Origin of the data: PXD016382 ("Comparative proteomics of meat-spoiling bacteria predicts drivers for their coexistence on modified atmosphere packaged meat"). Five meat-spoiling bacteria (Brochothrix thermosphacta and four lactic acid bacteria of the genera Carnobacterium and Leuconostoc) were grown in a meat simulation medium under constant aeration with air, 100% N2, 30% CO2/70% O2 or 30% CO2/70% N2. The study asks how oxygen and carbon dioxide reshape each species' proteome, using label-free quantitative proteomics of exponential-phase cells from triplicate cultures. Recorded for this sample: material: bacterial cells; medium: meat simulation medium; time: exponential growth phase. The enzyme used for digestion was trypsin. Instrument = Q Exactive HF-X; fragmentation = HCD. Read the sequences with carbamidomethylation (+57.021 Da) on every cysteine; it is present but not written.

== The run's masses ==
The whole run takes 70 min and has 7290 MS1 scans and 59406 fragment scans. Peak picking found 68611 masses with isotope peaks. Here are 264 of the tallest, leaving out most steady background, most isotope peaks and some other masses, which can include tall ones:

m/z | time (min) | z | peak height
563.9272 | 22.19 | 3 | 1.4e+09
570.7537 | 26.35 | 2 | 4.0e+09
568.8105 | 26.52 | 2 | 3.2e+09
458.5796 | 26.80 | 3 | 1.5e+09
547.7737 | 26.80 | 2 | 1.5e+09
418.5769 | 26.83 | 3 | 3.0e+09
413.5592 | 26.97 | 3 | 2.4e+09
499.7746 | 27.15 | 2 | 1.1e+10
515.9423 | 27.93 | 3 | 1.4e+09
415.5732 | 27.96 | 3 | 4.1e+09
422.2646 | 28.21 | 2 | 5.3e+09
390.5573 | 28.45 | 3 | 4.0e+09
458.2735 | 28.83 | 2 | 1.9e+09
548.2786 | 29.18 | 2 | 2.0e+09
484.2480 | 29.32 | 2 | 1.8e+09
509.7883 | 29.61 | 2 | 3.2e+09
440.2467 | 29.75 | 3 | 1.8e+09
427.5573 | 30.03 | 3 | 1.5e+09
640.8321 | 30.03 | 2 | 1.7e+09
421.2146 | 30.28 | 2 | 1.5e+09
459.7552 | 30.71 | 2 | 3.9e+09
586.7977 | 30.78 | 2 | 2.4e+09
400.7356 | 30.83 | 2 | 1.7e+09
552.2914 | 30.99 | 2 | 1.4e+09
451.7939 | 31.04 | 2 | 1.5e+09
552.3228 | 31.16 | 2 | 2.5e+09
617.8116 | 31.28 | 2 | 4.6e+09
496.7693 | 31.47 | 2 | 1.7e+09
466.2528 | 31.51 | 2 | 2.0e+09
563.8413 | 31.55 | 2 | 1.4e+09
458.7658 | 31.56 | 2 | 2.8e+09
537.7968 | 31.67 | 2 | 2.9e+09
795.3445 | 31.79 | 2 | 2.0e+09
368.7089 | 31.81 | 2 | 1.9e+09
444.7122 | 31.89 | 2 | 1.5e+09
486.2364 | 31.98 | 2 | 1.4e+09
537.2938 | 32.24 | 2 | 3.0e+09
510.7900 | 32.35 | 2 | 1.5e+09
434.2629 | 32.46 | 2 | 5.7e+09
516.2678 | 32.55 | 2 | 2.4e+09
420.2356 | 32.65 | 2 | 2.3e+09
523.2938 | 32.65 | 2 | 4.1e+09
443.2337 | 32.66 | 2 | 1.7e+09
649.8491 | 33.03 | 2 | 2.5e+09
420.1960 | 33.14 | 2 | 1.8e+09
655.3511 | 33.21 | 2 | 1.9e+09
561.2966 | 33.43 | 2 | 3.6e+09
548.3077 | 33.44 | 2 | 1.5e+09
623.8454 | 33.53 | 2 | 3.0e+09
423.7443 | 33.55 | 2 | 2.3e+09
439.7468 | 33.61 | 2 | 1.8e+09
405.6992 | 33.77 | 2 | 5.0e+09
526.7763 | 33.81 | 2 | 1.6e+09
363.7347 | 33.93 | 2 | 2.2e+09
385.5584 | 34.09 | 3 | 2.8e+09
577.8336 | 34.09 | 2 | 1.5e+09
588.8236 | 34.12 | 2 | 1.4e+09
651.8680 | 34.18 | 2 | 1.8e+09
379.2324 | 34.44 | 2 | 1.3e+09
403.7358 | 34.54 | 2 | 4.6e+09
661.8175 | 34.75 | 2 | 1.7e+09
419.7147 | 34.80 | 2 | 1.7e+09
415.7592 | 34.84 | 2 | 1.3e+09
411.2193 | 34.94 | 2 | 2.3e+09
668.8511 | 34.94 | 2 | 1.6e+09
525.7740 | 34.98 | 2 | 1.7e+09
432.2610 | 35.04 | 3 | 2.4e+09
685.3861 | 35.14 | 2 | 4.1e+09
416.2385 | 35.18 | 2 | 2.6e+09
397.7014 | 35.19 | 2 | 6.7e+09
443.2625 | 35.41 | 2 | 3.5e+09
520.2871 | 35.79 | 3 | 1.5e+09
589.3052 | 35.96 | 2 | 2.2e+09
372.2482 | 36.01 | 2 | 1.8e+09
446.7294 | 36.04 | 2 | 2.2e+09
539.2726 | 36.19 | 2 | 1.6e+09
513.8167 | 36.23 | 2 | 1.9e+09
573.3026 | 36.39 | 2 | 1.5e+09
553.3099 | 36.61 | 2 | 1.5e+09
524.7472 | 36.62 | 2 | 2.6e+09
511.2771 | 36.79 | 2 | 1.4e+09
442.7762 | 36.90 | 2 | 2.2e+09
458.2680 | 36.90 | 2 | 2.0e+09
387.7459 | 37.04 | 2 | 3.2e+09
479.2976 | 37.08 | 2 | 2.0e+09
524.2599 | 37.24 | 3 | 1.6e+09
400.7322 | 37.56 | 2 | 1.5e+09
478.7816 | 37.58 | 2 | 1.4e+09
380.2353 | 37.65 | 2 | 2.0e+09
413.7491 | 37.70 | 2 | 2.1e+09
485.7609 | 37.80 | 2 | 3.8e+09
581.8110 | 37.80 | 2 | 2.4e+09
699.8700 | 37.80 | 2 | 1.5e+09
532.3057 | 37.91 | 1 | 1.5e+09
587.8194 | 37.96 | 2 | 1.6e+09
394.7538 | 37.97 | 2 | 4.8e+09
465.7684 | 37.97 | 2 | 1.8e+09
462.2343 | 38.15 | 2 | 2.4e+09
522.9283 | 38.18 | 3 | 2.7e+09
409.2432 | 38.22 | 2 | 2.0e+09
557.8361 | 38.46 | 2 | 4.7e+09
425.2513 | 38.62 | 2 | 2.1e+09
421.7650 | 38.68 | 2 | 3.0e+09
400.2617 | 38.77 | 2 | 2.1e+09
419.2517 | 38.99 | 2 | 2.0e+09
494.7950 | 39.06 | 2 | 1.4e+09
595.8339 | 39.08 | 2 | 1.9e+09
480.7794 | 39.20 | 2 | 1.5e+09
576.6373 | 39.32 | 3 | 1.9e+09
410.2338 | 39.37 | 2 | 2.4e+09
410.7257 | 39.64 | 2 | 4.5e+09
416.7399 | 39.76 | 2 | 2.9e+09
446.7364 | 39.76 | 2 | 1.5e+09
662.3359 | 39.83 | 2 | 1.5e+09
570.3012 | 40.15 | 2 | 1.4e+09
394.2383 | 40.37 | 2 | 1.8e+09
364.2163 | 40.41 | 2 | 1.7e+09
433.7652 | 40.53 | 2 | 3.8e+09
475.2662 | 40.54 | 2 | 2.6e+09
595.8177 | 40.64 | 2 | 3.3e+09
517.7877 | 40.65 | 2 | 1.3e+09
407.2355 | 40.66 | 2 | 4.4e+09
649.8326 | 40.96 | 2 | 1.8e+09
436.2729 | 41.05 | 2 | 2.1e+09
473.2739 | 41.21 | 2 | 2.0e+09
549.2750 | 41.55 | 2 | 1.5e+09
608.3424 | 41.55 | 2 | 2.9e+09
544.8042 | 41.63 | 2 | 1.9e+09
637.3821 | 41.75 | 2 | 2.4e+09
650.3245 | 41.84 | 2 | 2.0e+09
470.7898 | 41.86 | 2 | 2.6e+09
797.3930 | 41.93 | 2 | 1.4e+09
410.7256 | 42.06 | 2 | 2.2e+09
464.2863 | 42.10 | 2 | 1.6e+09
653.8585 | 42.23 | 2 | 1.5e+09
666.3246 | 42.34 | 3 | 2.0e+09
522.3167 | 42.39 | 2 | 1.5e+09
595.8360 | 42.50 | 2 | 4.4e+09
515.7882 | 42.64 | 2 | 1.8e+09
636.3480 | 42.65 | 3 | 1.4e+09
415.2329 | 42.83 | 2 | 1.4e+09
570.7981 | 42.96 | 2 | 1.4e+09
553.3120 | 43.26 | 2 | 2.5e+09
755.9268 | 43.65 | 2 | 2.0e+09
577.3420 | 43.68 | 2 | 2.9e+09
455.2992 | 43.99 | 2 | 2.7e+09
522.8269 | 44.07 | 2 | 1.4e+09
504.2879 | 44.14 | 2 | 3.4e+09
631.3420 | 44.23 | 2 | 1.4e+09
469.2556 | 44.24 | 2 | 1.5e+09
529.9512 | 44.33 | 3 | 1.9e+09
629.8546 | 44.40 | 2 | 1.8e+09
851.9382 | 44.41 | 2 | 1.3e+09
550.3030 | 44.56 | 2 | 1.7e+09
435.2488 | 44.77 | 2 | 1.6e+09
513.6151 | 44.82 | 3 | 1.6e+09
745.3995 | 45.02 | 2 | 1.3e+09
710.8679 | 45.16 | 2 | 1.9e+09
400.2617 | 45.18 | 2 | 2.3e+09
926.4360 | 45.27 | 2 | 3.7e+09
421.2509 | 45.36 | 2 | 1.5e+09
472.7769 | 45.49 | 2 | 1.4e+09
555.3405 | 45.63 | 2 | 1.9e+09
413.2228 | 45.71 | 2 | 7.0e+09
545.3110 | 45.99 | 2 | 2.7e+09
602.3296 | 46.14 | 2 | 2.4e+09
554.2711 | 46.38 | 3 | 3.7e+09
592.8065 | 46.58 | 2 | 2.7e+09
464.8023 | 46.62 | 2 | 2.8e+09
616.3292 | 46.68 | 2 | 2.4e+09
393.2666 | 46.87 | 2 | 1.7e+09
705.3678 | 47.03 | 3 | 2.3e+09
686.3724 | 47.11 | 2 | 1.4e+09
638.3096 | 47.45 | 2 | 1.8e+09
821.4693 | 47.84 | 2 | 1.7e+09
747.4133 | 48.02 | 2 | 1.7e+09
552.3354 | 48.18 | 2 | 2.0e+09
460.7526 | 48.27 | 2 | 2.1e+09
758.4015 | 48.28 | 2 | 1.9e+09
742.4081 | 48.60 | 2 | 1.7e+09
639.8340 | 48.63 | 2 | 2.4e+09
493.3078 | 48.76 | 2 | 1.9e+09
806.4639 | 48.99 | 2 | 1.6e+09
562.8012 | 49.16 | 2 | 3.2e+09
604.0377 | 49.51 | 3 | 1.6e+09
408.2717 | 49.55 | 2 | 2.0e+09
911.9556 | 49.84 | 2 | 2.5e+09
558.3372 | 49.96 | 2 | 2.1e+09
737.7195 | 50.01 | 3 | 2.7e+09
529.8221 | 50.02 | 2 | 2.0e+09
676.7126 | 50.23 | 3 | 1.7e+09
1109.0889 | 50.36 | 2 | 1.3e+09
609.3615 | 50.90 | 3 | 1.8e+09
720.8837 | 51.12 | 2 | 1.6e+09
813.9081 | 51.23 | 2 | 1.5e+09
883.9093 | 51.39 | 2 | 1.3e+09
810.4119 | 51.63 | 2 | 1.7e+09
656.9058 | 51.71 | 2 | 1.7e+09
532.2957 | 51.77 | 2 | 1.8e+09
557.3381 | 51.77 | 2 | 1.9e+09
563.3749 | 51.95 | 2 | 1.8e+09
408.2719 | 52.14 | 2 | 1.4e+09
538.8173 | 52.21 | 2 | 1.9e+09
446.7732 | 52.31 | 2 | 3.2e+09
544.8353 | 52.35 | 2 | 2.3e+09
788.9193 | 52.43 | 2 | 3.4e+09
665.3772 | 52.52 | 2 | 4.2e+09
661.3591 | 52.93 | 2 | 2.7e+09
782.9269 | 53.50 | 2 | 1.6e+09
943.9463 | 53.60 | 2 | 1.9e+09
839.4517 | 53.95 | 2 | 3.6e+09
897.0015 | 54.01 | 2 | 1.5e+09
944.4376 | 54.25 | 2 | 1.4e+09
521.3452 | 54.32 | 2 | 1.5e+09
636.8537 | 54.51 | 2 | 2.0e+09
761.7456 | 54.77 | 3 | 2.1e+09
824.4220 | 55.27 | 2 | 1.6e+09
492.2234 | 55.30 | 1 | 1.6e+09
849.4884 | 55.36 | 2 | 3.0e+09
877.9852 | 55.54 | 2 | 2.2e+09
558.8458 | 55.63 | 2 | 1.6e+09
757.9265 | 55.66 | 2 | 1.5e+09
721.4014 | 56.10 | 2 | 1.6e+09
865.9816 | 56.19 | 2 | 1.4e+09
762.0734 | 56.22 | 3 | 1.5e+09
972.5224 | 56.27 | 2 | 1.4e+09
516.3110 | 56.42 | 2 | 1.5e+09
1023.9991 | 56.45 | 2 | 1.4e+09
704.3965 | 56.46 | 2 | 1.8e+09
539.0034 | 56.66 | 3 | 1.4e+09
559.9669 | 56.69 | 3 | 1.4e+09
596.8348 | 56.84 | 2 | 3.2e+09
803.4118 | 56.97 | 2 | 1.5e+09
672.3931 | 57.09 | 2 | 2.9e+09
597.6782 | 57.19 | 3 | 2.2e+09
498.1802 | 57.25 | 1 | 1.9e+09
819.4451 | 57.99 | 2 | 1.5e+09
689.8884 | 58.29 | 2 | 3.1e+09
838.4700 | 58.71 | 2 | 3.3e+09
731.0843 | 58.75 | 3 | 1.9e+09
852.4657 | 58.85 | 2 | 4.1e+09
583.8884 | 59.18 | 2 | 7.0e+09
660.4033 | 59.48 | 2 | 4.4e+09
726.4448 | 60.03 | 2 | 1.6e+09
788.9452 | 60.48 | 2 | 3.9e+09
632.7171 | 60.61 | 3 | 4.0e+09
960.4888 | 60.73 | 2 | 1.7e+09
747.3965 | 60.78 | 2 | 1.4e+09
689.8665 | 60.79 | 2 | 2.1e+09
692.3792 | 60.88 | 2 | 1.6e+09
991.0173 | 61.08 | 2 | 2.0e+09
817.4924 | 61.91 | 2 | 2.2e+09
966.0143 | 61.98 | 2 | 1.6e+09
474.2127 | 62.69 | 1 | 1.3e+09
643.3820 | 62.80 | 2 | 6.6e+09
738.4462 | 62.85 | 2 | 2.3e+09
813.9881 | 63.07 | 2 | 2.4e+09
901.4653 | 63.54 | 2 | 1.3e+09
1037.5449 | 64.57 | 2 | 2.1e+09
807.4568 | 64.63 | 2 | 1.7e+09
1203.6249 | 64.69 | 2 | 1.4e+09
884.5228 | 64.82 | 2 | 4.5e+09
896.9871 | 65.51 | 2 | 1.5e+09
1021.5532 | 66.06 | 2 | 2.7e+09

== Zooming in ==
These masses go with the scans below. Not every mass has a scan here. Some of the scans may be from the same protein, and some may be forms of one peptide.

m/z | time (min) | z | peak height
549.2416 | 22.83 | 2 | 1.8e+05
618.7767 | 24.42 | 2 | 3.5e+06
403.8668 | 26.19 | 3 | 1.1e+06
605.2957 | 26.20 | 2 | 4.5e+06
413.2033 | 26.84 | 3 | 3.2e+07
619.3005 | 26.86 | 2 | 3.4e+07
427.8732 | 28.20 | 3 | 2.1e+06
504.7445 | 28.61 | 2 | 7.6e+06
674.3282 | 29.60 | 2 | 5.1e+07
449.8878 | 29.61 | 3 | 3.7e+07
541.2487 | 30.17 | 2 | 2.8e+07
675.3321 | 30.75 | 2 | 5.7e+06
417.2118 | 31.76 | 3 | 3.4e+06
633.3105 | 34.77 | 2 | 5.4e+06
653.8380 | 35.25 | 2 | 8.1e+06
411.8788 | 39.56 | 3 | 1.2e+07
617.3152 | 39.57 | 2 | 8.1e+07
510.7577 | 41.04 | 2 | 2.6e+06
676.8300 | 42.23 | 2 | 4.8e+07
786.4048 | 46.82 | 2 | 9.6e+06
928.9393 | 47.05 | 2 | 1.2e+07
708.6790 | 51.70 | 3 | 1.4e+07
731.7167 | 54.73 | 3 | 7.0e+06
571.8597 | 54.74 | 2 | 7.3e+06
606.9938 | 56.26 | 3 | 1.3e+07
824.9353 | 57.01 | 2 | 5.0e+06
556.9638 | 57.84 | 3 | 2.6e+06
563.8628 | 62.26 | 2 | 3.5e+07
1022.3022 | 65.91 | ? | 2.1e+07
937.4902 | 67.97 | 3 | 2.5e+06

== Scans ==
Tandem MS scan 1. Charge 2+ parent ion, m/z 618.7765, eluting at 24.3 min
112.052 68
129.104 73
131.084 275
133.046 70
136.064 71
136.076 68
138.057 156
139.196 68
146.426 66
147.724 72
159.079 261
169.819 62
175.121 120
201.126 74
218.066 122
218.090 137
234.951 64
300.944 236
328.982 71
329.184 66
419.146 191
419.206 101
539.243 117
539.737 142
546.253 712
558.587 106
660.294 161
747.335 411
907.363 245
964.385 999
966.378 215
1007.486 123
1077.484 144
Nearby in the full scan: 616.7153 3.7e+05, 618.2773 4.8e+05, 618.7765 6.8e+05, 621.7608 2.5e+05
ID: SAIGCSNPNCR selected as M+1
Certainty: secure
Protein: Sensor histidine kinase (lytS, A0A1D2L0S9)
Fragment ions:
131.084,a2
133.046,imm C(cam)
159.079,b2
175.121,y1
329.184,b4
539.243,y9²⁺
546.253,y4
660.294,y5
747.335,y6
907.363,y7
964.385,y8
1077.484,y9

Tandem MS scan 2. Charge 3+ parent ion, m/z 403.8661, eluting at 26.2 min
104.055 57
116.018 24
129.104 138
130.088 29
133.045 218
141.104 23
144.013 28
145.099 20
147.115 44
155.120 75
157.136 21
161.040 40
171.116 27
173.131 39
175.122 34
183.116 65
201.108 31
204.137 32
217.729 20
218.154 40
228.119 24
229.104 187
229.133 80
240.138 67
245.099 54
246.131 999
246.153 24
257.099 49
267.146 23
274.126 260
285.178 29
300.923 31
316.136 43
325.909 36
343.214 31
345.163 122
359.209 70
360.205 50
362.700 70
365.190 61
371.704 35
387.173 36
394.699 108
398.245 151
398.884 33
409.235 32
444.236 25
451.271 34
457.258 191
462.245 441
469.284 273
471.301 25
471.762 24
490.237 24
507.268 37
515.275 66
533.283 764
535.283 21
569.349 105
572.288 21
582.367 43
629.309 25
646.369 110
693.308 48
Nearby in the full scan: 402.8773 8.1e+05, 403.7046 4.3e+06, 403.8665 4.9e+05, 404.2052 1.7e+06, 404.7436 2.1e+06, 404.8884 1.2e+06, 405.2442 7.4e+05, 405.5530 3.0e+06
ID: KSYQMDPANR
Certainty: probable
Protein: Delta-aminolevulinic acid dehydratase (hemB, A0A291KIZ4)
Fragment ions:
104.055,imm M
175.122,y1
229.133,y4²⁺
360.205,y3
457.258,y4
490.237,b4-NH3
507.268,b4
572.288,y5

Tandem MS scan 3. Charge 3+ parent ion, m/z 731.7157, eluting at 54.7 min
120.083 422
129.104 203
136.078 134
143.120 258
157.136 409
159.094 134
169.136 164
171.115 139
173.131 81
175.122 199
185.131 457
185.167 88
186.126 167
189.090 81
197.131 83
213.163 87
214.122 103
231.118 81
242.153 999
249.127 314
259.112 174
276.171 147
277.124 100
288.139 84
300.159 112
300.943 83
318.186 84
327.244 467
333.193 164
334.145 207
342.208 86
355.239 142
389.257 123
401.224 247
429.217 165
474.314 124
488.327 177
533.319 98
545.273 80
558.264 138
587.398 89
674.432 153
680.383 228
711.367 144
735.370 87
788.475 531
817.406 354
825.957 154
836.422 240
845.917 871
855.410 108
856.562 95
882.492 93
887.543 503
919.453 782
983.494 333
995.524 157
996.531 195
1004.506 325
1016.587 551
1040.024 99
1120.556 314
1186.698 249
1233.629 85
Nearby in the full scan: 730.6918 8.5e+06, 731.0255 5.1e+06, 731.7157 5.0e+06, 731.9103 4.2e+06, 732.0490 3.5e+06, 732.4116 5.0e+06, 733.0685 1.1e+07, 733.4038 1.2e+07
ID: LAGLFGPDSTLHFTTTAEGTR selected as M+1
Certainty: secure
Protein: Sensor histidine kinase (lytS, A0A1D2L0S9)
Fragment ions:
120.083,imm F
143.120,int(GL-CO)
157.136,a2
171.115,int(GL)
175.122,y1
185.131,b2
189.090,int(ST)
231.118,int(FT-H2O)
242.153,b3
249.127,int(FT)
276.171,y2
318.186,int(GLF)
327.244,a4
333.193,y3
355.239,b4
711.367,y13²⁺
735.370,y7
817.406,y15²⁺
836.422,y8
845.917,y16²⁺
919.453,y17²⁺
983.494,y9
1004.506,y19²⁺
1040.024,y20²⁺
1120.556,y10
1233.629,y11

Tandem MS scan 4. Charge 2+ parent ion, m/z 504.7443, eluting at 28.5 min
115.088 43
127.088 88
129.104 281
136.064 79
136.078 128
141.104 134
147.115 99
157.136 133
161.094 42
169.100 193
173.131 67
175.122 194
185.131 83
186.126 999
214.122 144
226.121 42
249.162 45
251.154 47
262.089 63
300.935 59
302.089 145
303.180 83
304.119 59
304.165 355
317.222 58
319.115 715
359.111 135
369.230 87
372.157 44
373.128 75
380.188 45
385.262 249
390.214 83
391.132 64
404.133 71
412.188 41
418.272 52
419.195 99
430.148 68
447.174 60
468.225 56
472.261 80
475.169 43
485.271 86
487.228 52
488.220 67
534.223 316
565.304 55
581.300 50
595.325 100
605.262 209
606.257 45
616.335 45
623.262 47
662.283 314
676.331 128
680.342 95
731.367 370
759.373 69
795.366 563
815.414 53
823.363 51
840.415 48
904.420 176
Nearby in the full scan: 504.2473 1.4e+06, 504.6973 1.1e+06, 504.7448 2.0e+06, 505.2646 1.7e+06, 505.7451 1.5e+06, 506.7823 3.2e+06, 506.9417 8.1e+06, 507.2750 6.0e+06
ID: NVDDM[Oxidation]TGLK
Certainty: secure
Protein: Alkaline shock protein 23 (CNY62_12520, A0A1D2LB21)
Fragment ions:
129.104,y1-H2O
147.115,y1
186.126,a2
214.122,b2
317.222,y3
418.272,y4
565.304,y5
616.335,y6-CH4SO
680.342,y6
731.367,y7-CH4SO
795.366,y7

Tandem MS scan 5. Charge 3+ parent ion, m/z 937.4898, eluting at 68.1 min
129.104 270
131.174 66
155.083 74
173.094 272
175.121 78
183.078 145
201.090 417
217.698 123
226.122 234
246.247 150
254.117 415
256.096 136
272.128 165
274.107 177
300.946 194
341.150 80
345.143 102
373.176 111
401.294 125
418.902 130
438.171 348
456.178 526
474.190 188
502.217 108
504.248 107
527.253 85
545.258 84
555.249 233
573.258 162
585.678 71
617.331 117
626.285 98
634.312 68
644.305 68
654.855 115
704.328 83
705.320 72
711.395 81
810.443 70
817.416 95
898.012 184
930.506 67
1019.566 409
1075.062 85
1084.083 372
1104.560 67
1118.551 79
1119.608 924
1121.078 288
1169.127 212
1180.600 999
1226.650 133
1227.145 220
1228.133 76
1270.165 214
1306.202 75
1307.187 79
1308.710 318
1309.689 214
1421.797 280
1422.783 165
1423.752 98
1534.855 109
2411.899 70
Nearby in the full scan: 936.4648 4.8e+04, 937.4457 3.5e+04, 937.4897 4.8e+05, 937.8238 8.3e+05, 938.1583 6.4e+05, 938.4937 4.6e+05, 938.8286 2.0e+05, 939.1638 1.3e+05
ID: EAASDVAEGADFLIIKPAMAYMDIIR
Certainty: secure
Protein: Delta-aminolevulinic acid dehydratase (hemB, A0A291KIZ4)
Fragment ions:
173.094,a2
175.121,y1
183.078,b2-H2O
201.090,b2
254.117,b3-H2O
256.096,int(ASD-H2O)
272.128,b3
274.107,int(ASD)
341.150,b4-H2O
345.143,int(AASD)
373.176,int(ASDV)
401.294,y3
456.178,b5-H2O
474.190,b5
555.249,b6-H2O
573.258,b6
626.285,b7-H2O
644.305,b7
654.855,y11²⁺
711.395,y12²⁺
898.012,y15²⁺
1019.566,y18²⁺
1084.083,y19²⁺
1119.608,y20²⁺
1169.127,y21²⁺
1180.600,y10
1226.650,y22²⁺
1227.145,y22²⁺ 13C
1270.165,y23²⁺
1308.710,y11
1421.797,y12
1534.855,y13

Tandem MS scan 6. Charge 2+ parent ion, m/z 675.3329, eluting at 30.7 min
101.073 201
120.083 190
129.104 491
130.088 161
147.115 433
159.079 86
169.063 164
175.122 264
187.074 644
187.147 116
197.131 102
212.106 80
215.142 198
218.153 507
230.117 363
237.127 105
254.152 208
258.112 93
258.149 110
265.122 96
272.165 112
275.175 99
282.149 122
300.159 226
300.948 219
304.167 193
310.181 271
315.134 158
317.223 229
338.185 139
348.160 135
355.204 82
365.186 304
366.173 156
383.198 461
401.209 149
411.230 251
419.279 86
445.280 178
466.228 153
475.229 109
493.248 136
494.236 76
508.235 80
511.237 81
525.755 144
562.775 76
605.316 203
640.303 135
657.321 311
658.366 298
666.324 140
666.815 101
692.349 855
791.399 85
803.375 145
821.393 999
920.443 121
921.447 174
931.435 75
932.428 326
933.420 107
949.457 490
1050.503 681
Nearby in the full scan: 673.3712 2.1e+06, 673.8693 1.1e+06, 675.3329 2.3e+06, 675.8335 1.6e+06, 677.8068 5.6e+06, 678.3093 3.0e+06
ID: EGLTQESCGAVAK
Certainty: secure
Protein: Sensor histidine kinase (lytS, A0A1D2L0S9)
Fragment ions:
101.073,imm Q
129.104,y1-H2O
130.088,y1-NH3
147.115,y1
159.079,a2
169.063,b2-H2O
187.074,b2
187.147,int(LT-CO)
197.131,int(LT-H2O)
212.106,int(TQ-H2O)
215.142,int(LT)
218.153,y2
230.117,int(TQ)
258.112,int(QE)
272.165,a3
282.149,b3-H2O
300.159,b3
317.223,y3
383.198,b4-H2O
401.209,b4
445.280,y5
466.228,y9-H2O²⁺
475.229,y9²⁺
525.755,y10²⁺
605.316,y6
640.303,b6-H2O
666.324,precursor-H2O²⁺
666.815,precursor-NH3²⁺
692.349,y7
803.375,y8-H2O
821.393,y8
931.435,y9-H2O
932.428,y9-NH3
949.457,y9
1050.503,y10

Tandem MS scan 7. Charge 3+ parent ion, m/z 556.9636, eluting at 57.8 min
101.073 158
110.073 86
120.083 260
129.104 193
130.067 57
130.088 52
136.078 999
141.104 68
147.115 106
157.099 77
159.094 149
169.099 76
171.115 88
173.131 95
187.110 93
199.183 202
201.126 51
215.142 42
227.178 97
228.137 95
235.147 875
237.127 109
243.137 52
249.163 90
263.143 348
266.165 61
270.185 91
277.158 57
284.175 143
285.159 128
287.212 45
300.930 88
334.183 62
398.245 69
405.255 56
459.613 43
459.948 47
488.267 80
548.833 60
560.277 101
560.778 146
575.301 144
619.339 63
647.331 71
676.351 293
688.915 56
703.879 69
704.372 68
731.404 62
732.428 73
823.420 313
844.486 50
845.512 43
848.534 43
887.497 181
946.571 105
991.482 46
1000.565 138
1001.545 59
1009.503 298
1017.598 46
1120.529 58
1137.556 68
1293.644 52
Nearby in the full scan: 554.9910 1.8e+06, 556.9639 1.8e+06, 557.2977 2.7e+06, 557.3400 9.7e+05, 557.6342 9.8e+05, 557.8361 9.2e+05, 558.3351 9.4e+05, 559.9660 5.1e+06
ID: VYLGVQWFTSGFHK
Certainty: secure
Protein: DoxX family protein (BTBSAS_100003, A0A2X0QCK2)
Fragment ions:
101.073,imm Q
110.073,imm H
120.083,imm F
129.104,y1-H2O
130.088,y1-NH3
136.078,imm Y
147.115,y1
157.099,int(GV)
159.094,imm W
171.115,int(LG)
228.137,int(VQ)
235.147,a2
249.163,int(YL-CO)
263.143,b2
266.165,y2-H2O
270.185,int(LGV)
277.158,int(YL)
284.175,y2
285.159,int(GVQ)
398.245,int(LGVQ)
488.267,y4
560.277,y9-H2O²⁺
575.301,y5
647.331,y11²⁺
676.351,y6
703.879,y12²⁺
823.420,y7
991.482,y8-H2O
1009.503,y8
1120.529,y9-NH3
1137.556,y9
1293.644,y11

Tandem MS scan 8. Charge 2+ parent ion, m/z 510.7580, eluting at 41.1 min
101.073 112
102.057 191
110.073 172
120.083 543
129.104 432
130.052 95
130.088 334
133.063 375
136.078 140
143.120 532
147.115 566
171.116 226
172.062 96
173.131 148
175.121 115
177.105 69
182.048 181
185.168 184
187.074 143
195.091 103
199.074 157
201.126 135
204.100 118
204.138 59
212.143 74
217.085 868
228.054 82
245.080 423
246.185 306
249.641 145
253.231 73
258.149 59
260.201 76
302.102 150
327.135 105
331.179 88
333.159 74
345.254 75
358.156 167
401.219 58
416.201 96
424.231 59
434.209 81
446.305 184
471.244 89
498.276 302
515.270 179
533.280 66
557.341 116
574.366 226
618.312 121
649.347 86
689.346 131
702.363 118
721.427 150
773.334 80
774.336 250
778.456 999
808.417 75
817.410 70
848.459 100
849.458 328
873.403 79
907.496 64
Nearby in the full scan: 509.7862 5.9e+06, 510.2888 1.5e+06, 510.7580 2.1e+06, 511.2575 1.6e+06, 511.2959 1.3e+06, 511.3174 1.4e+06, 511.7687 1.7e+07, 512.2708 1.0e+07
ID: GHYLFAQAN
Certainty: probable
Protein: Fatty acid biosynthesis transcriptional regulator (fapR, A0A1D2LRS4)
Fragment ions:
101.073,imm Q
110.073,imm H
120.083,imm F
133.063,y1
136.078,imm Y
187.074,y2-NH3
195.091,b2
204.100,y2
358.156,b3
471.244,b4
618.312,b5
689.346,b6
817.410,b7

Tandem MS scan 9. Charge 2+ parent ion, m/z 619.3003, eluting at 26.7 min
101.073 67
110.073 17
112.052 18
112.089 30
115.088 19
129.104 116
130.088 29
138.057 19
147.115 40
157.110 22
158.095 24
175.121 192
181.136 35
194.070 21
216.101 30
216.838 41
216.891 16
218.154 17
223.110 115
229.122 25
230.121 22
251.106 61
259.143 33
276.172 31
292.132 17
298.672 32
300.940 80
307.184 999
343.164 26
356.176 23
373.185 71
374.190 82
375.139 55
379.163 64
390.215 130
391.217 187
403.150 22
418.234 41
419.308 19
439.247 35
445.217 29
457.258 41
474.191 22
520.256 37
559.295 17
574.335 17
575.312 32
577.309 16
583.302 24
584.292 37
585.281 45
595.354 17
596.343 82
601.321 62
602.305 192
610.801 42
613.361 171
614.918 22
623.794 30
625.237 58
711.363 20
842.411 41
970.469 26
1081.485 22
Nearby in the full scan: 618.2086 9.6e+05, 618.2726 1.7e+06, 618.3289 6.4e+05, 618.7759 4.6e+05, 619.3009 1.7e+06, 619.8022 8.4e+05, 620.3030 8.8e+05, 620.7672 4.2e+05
ID: SYQMDPANRR
Certainty: probable
Protein: Delta-aminolevulinic acid dehydratase (hemB, A0A291KIZ4)
Fragment ions:
101.073,imm Q
112.089,imm R-NH3
157.110,y1-H2O
158.095,y1-NH3
175.121,y1
223.110,a2
251.106,b2
292.132,int(YQ)
298.672,y5-NH3²⁺
307.184,y5²⁺
375.139,int(QMD)
379.163,b3
439.247,int(PANR)
613.361,y5
625.237,b5
711.363,y6-NH3
842.411,y7-NH3
970.469,y8-NH3

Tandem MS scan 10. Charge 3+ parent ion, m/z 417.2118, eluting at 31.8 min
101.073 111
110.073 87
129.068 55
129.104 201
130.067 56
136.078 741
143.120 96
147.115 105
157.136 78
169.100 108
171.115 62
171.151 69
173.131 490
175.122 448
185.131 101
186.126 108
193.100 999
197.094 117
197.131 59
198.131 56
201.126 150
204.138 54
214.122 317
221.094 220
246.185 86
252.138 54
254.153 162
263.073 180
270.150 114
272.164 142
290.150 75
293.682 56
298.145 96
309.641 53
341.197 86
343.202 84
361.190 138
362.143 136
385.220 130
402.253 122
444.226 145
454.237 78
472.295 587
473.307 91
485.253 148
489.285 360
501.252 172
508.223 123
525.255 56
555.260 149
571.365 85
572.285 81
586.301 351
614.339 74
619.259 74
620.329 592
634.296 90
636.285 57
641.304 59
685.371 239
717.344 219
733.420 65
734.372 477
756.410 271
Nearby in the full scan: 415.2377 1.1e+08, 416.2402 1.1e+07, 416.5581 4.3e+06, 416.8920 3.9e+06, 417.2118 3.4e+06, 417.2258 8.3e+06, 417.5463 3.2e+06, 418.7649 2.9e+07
ID: KGEWIQM[Oxidation]ADR
Certainty: probable
Protein: DEAD-box ATP-dependent RNA helicase CshB (cshB, A0A1D2K914)
Fragment ions:
101.073,imm Q
169.100,b2-NH3
175.122,y1
186.126,b2
290.150,y2
298.145,b3-NH3
309.641,y5-H2O²⁺
361.190,y3
444.226,y4-CH4SO
501.252,b4
508.223,y4
572.285,y5-CH4SO
614.339,b5
619.259,y5-NH3
636.285,y5
Further peaks fit a co-eluting peptide: GYASIAVTGSHGK [z=3] - y1 147.115, y2 204.138, b2 221.094, y3 341.197, y5 485.253, y6 586.301, y7 685.371, y8 756.410

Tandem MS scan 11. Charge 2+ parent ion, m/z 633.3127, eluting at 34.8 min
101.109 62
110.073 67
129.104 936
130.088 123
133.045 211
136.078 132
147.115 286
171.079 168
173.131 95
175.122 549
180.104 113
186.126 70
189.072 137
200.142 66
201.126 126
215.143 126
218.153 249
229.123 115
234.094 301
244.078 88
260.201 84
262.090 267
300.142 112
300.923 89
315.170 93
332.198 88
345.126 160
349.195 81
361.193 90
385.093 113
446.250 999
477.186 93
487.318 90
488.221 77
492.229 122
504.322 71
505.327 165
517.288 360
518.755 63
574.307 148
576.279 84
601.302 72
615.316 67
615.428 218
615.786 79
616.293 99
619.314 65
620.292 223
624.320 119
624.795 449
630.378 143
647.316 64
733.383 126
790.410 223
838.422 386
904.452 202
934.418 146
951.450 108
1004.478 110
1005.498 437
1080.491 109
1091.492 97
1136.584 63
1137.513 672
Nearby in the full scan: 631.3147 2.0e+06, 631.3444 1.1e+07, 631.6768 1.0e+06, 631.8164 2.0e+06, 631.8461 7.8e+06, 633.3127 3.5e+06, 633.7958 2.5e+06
ID: KGEW[Dioxidation]IQMADR
Certainty: probable
Protein: DEAD-box ATP-dependent RNA helicase CshB (cshB, A0A1D2K914)
Fragment ions:
101.109,a1
175.122,y1
186.126,b2
315.170,b3
492.229,y4
620.292,y5
624.795,precursor-NH3²⁺
934.418,y7-NH3
951.450,y7
1080.491,y8
1091.492,b9
1137.513,y9

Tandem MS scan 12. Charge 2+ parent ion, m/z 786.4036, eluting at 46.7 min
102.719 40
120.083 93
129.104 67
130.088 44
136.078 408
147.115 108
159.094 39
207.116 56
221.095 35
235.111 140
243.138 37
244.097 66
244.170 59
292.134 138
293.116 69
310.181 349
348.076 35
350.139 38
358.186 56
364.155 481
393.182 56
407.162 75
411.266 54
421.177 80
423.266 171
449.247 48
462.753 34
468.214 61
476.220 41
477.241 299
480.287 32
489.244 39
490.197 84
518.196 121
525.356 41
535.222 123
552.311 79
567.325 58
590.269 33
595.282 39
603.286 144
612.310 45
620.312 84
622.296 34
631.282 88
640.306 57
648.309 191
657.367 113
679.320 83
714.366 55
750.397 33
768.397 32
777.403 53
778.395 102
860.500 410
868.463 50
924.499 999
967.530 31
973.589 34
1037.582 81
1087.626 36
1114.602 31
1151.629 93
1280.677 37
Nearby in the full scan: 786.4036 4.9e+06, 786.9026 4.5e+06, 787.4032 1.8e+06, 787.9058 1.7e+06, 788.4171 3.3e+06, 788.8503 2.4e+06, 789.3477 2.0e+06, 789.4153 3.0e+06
ID: AGYENIPIM[Oxidation]SYAVK
Certainty: probable
Protein: Delta-aminolevulinic acid dehydratase (hemB, A0A291KIZ4)
Fragment ions:
129.104,y1-H2O
130.088,y1-NH3
136.078,imm Y
147.115,y1
292.134,b3
350.139,int(GYE)
358.186,int(PIM[Oxidation])
393.182,a4
407.162,int(YEN)
421.177,b4
462.753,y8²⁺
480.287,y4
518.196,b5-NH3
535.222,b5
567.325,y5
620.312,a6
631.282,b6-NH3
648.309,b6
679.320,int(PIM[Oxidation]SYA)
714.366,y6
777.403,precursor-H2O²⁺
860.500,y8-CH4SO
924.499,y8
973.589,y9-CH4SO
1037.582,y9
1087.626,y10-CH4SO
1151.629,y10
1280.677,y11

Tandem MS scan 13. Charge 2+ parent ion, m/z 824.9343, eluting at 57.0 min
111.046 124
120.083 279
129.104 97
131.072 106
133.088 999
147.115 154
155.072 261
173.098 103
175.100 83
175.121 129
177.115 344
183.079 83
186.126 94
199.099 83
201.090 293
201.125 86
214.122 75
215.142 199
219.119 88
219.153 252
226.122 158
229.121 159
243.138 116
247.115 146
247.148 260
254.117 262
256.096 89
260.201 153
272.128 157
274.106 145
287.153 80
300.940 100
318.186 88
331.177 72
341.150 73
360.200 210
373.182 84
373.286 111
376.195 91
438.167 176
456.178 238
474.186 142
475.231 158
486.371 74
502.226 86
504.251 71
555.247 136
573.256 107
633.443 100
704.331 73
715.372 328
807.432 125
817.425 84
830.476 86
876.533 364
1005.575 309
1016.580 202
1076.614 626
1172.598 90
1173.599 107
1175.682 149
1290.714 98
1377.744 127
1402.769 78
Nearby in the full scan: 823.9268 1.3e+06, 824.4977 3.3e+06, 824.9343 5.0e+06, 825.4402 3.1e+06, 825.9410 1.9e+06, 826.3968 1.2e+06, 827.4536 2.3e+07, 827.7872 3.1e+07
Against scan 5, this peptide measures about 1161.59 Da lighter. Recurring here: that scan's b2, b3, b5 and b6. Moved by the same mass: scan 5's y11 to 147.115 (y1 here), y12 to 260.201 (y2 here).
ID: EAASDVAEGADFLIIK
Certainty: secure
Protein: Delta-aminolevulinic acid dehydratase (hemB, A0A291KIZ4)
Fragment ions:
120.083,imm F
129.104,y1-H2O
147.115,y1
183.079,b2-H2O
201.090,b2
254.117,b3-H2O
256.096,int(ASD-H2O)
260.201,y2
272.128,b3
274.106,int(ASD)
341.150,b4-H2O
373.286,y3
456.178,b5-H2O
474.186,b5
486.371,y4
555.247,b6-H2O
573.256,b6
633.443,y5
876.533,y8
1005.575,y9
1076.614,y10
1175.682,y11
1290.714,y12
1377.744,y13

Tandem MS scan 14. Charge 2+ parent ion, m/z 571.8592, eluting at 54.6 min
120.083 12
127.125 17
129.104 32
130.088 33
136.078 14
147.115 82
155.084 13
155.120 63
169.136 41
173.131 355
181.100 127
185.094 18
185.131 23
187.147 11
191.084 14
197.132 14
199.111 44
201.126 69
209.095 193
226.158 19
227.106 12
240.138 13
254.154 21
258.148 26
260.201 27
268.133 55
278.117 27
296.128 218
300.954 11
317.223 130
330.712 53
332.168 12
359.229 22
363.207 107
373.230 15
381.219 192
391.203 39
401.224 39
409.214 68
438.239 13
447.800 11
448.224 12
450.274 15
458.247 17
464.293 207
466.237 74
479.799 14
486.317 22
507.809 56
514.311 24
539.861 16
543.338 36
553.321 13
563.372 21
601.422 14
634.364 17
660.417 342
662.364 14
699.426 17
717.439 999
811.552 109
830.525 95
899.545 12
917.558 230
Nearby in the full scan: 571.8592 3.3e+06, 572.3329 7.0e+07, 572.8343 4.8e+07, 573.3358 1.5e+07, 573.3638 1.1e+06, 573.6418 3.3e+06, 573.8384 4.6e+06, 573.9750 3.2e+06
ID: IAM[Oxidation]PILTVLR
Certainty: uncertain
Protein: DoxX family protein (BTBSAS_100003, A0A2X0QCK2), if the peptide is right
Fragment ions:
185.131,b2
332.168,b3
479.799,y8²⁺
811.552,y7

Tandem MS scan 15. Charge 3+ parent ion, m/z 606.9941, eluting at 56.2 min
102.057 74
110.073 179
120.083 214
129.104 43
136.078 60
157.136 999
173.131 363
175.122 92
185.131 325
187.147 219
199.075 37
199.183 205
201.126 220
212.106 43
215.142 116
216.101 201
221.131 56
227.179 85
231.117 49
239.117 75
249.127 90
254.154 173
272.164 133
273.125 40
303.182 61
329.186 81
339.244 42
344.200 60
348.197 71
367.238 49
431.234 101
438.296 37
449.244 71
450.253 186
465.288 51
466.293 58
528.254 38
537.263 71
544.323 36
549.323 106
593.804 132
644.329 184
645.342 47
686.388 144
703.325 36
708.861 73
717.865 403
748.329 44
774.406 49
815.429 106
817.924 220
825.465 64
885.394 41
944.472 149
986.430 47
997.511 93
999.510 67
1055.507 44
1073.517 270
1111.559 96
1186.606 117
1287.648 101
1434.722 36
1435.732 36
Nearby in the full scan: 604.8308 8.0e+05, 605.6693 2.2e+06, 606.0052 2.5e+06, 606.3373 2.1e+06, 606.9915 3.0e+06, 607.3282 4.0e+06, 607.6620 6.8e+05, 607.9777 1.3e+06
ID: AISIFTIEEEHVFQR
Certainty: secure
Protein: Fatty acid biosynthesis transcriptional regulator (fapR, A0A1D2LRS4)
Fragment ions:
102.057,imm E
110.073,imm H
120.083,imm F
157.136,a2
173.131,int(IS-CO)
175.122,y1
185.131,b2
187.147,int(TI-CO)
201.126,int(IS)
215.142,int(TI)
221.131,int(FT-CO)
231.117,int(FT-H2O)
249.127,int(FT)
254.154,b3-H2O
272.164,b3
303.182,y2
348.197,int(SIF)
367.238,b4-H2O
449.244,int(SIFT)
450.253,y3
528.254,y8-H2O²⁺
537.263,y8²⁺
549.323,y4
593.804,y9²⁺
644.329,y10²⁺
686.388,y5
708.861,y11-H2O²⁺
717.865,y11²⁺
774.406,y12²⁺
815.429,y6
817.924,y13²⁺
944.472,y7
1055.507,y8-H2O
1073.517,y8
1186.606,y9
1287.648,y10
1434.722,y11
1435.732,y11 13C

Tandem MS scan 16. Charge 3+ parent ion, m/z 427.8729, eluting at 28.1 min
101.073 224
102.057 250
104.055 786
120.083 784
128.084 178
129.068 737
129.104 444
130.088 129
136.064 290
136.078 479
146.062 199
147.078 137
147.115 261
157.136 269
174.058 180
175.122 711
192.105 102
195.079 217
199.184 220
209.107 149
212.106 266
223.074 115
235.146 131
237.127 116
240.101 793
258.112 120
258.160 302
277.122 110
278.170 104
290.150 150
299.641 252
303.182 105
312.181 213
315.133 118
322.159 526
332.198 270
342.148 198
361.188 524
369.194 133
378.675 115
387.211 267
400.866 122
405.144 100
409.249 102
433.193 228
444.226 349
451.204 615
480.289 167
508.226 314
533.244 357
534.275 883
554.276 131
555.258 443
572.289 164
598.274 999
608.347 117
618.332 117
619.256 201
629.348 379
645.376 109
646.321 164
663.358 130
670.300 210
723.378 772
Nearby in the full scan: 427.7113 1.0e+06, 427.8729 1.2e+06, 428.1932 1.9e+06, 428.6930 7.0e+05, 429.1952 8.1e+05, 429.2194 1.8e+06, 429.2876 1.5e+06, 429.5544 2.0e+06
Compared with scan 10, the neutral mass is about 31.98 Da heavier. Recurring here: scan 10's y1, y2, y3 and y4. Shifted by that mass: that scan's b4 to 533.244.
ID: KGEW[Dioxidation]IQM[Oxidation]ADR
Certainty: favoured
Protein: DEAD-box ATP-dependent RNA helicase CshB (cshB, A0A1D2K914), if the peptide is right
Fragment ions:
101.073,imm Q
102.057,imm E
104.055,imm M
175.122,y1
290.150,y2
361.188,y3
444.226,y4-CH4SO
508.226,y4
533.244,b4
572.289,y5-CH4SO
619.256,y5-NH3

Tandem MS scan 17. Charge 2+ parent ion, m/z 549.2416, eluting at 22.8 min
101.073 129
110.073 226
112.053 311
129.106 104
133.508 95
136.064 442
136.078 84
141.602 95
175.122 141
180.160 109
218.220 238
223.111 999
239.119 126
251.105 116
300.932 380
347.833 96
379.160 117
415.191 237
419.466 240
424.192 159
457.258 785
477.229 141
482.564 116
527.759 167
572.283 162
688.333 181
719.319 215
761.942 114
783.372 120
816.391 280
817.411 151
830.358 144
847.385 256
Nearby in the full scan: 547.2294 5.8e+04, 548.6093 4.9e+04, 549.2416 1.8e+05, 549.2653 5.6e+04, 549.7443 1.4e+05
Compared with scan 2, the neutral mass is about 112.11 Da lighter. Recurring here: scan 2's y1, y4 and y5.
ID: SYQM[Oxidation]DPANR
Certainty: probable
Protein: Delta-aminolevulinic acid dehydratase (hemB, A0A291KIZ4)
Fragment ions:
136.078,imm Y
175.122,y1
223.111,a2
251.105,b2
379.160,b3
415.191,y7-H2O²⁺
424.192,y7²⁺
457.258,y4
572.283,y5
719.319,y6
830.358,y7-NH3
847.385,y7

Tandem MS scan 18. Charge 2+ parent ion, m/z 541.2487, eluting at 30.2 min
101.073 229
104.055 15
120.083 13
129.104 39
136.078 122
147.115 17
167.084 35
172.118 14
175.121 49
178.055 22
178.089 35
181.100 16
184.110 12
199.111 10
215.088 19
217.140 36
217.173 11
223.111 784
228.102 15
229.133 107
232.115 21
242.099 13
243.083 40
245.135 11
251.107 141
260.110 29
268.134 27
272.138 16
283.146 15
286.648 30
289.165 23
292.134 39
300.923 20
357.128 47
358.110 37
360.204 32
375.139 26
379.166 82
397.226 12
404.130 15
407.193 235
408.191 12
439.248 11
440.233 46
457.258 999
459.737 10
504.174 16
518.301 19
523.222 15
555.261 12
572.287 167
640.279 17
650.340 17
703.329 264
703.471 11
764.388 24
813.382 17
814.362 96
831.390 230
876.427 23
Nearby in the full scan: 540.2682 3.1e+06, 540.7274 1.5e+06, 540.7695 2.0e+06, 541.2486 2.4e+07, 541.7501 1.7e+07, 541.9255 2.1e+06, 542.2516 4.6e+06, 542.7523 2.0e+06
Relative to scan 17, this peptide measures about 15.99 Da lighter. The peaks in common include that scan's b2, b3, y1, y4 and y5. Moved by the same mass: scan 17's y6 to 703.329, y7 to 831.390.
ID: SYQMDPANR
Certainty: secure
Protein: Delta-aminolevulinic acid dehydratase (hemB, A0A291KIZ4)
Fragment ions:
101.073,imm Q
104.055,imm M
136.078,imm Y
175.121,y1
223.111,a2
229.133,y4²⁺
232.115,int(QM-CO)
251.107,b2
260.110,int(QM)
272.138,y2-NH3
283.146,int(PAN)
286.648,y5²⁺
289.165,y2
292.134,int(YQ)
360.204,y3
375.139,int(QMD)
379.166,b3
407.193,y7-H2O²⁺
439.248,y4-H2O
440.233,y4-NH3
457.258,y4
555.261,y5-NH3
572.287,y5
703.329,y6
813.382,y7-H2O
814.362,y7-NH3
831.390,y7

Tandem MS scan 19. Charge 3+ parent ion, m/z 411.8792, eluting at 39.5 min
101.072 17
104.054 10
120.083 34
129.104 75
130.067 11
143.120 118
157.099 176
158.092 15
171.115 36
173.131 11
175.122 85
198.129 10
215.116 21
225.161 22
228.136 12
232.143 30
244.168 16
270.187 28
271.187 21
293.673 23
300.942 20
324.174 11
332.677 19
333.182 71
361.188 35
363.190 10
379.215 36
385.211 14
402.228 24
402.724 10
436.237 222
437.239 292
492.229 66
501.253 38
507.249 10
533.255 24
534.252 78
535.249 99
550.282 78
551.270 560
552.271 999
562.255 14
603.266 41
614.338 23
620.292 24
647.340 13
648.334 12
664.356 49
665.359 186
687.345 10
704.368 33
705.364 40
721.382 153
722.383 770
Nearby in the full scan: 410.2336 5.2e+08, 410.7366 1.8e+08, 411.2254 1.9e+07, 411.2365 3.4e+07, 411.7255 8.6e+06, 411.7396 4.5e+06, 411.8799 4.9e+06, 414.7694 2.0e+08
Relative to scan 10, the neutral mass is about 16.00 Da lighter. Shared peaks include scan 10's b4, b5, y1 and y3. Shifted by that mass: that scan's y4 to 492.229, y5 to 620.292.
ID: KGEWIQMADR
Certainty: probable
Protein: DEAD-box ATP-dependent RNA helicase CshB (cshB, A0A1D2K914)
Fragment ions:
101.072,imm Q
104.054,imm M
158.092,b3²⁺
175.122,y1
361.188,y3
363.190,b6-NH3²⁺
492.229,y4
501.253,b4
603.266,y5-NH3
614.338,b5
620.292,y5

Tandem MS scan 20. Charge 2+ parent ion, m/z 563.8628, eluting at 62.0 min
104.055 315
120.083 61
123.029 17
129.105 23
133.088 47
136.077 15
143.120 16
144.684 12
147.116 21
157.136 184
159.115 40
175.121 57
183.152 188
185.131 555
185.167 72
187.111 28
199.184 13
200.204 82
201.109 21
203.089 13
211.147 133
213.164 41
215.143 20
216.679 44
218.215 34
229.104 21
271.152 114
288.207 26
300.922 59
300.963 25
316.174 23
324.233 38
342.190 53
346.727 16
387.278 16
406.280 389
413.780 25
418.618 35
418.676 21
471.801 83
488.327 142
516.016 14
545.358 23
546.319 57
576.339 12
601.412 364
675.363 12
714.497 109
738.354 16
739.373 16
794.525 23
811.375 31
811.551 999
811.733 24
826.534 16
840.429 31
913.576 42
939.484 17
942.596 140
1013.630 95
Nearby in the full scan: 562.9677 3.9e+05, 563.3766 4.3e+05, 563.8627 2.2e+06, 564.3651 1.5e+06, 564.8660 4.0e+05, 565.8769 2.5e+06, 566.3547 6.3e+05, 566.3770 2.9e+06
ID: IAMPILTVLR
Certainty: secure
Protein: DoxX family protein (BTBSAS_100003, A0A2X0QCK2)
Fragment ions:
104.055,imm M
157.136,a2
175.121,y1
183.152,int(PI-CO)
185.131,b2
185.167,int(VL-CO)
201.109,int(MP-CO)
203.089,int(AM)
211.147,int(PI)
213.164,int(VL)
215.143,int(LT)
229.104,int(MP)
288.207,y2
316.174,b3
324.233,int(PIL)
342.190,int(MPI)
387.278,y3
406.280,y7²⁺
471.801,y8²⁺
488.327,y4
601.412,y5
714.497,y6
794.525,y7-NH3
811.551,y7
942.596,y8
1013.630,y9

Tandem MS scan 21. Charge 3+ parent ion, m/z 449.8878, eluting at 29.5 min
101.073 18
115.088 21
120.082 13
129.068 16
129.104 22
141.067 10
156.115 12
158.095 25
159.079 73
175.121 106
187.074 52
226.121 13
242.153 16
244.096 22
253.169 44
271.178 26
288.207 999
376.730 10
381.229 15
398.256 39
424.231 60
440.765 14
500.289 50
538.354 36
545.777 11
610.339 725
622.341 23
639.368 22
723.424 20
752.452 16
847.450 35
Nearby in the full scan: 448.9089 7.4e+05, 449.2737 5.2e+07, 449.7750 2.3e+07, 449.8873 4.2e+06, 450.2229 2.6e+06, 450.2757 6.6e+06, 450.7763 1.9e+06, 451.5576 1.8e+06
ID: DAADGAPQFGDRK
Certainty: probable
Protein: Delta-aminolevulinic acid dehydratase (hemB, A0A291KIZ4)
Fragment ions:
101.073,imm Q
120.082,imm F
129.104,y1-H2O
159.079,a2
187.074,b2
424.231,y7²⁺
545.777,y10²⁺
622.341,y5
847.450,y7

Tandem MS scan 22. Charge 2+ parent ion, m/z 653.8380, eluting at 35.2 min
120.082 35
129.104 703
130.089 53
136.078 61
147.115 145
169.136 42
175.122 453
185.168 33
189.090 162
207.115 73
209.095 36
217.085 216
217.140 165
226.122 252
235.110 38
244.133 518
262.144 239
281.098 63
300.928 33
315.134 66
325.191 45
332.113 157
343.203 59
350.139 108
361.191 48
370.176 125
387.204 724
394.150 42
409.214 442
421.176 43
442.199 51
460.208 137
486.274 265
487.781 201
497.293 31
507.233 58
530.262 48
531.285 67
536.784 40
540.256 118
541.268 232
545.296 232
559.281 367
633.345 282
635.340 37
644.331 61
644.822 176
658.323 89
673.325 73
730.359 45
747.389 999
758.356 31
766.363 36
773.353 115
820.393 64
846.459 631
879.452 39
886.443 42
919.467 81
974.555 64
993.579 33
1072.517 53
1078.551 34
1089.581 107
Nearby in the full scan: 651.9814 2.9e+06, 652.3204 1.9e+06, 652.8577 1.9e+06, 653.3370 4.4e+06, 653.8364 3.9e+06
ID: SEDKVNFVPDR selected as M+1
Certainty: probable
Protein: Valine--tRNA ligase (valS, A0A291C1F8)
Fragment ions:
120.082,imm F
175.122,y1
189.090,a2
217.085,b2
244.133,int(DK)
332.113,b3
343.203,int(DKV)
361.191,int(VNF)
370.176,y3-NH3
387.204,y3
442.199,b4-H2O
460.208,b4
486.274,y4
487.781,y8²⁺
531.285,a5
536.784,y9-NH3²⁺
541.268,b5-H2O
545.296,y9²⁺
559.281,b5
633.345,y5
644.331,precursor-H2O²⁺
644.822,precursor-NH3²⁺
673.325,b6
730.359,y6-NH3
747.389,y6
820.393,b7
846.459,y7
919.467,b8
974.555,y8
1089.581,y9

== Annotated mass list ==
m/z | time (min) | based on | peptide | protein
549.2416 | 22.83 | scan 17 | SYQM[Oxidation]DPANR | hemB
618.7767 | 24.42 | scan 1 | SAIGCSNPNCR selected as M+1 | lytS
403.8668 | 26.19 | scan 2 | KSYQMDPANR | hemB
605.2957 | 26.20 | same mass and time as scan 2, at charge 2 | KSYQMDPANR | hemB
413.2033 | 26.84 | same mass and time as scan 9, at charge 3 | SYQMDPANRR | hemB
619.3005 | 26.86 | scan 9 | SYQMDPANRR | hemB
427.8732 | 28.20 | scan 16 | KGEW[Dioxidation]IQM[Oxidation]ADR (uncertain) | cshB, if the peptide is right
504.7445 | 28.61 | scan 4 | NVDDM[Oxidation]TGLK | Alkaline shock protein 23 (A0A1D2LB21)
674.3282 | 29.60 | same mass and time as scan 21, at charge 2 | DAADGAPQFGDRK | hemB
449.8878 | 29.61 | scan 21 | DAADGAPQFGDRK | hemB
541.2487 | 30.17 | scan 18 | SYQMDPANR | hemB
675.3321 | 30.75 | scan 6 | EGLTQESCGAVAK | lytS
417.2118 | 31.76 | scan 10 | KGEWIQM[Oxidation]ADR | cshB
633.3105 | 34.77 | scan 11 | KGEW[Dioxidation]IQMADR | cshB
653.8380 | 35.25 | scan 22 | SEDKVNFVPDR selected as M+1 | valS
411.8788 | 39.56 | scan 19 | KGEWIQMADR | cshB
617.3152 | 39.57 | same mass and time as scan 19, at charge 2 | KGEWIQMADR | cshB
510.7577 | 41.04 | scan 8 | GHYLFAQAN | fapR
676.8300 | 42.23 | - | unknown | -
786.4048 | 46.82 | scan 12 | AGYENIPIM[Oxidation]SYAVK | hemB
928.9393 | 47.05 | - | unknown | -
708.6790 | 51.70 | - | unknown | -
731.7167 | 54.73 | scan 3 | LAGLFGPDSTLHFTTTAEGTR selected as M+1 | lytS
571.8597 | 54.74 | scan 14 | IAM[Oxidation]PILTVLR (only a guess) | DoxX family protein (A0A2X0QCK2), if the peptide is right
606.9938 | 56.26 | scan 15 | AISIFTIEEEHVFQR | fapR
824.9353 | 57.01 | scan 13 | EAASDVAEGADFLIIK | hemB
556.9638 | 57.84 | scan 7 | VYLGVQWFTSGFHK | DoxX family protein (A0A2X0QCK2)
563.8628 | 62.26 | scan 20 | IAMPILTVLR | DoxX family protein (A0A2X0QCK2)
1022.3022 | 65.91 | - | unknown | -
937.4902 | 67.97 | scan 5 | EAASDVAEGADFLIIKPAMAYMDIIR | hemB

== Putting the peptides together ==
- Scans 1, 3 and 6: 3 peptides of Sensor histidine kinase (lytS, A0A1D2L0S9). These scans cover residues 236-248, 305-315 and 550-570 of its 584 residues.
- Scans 2, 5, 9, 12, 13, 17, 18 and 21: 7 peptides of Delta-aminolevulinic acid dehydratase (hemB, A0A291KIZ4). These scans cover residues 187-200, 211-233 and 238-263 of its 330 residues.
- Scans 7 and 20: 2 peptides of DoxX family protein (BTBSAS_100003, A0A2X0QCK2). These scans cover residues 10-33 of its 166 residues. Scan 14 may belong here too.
- Scans 8 and 15: 2 peptides of Fatty acid biosynthesis transcriptional regulator (fapR, A0A1D2LRS4). These scans cover residues 88-102 and 108-116 of its 191 residues.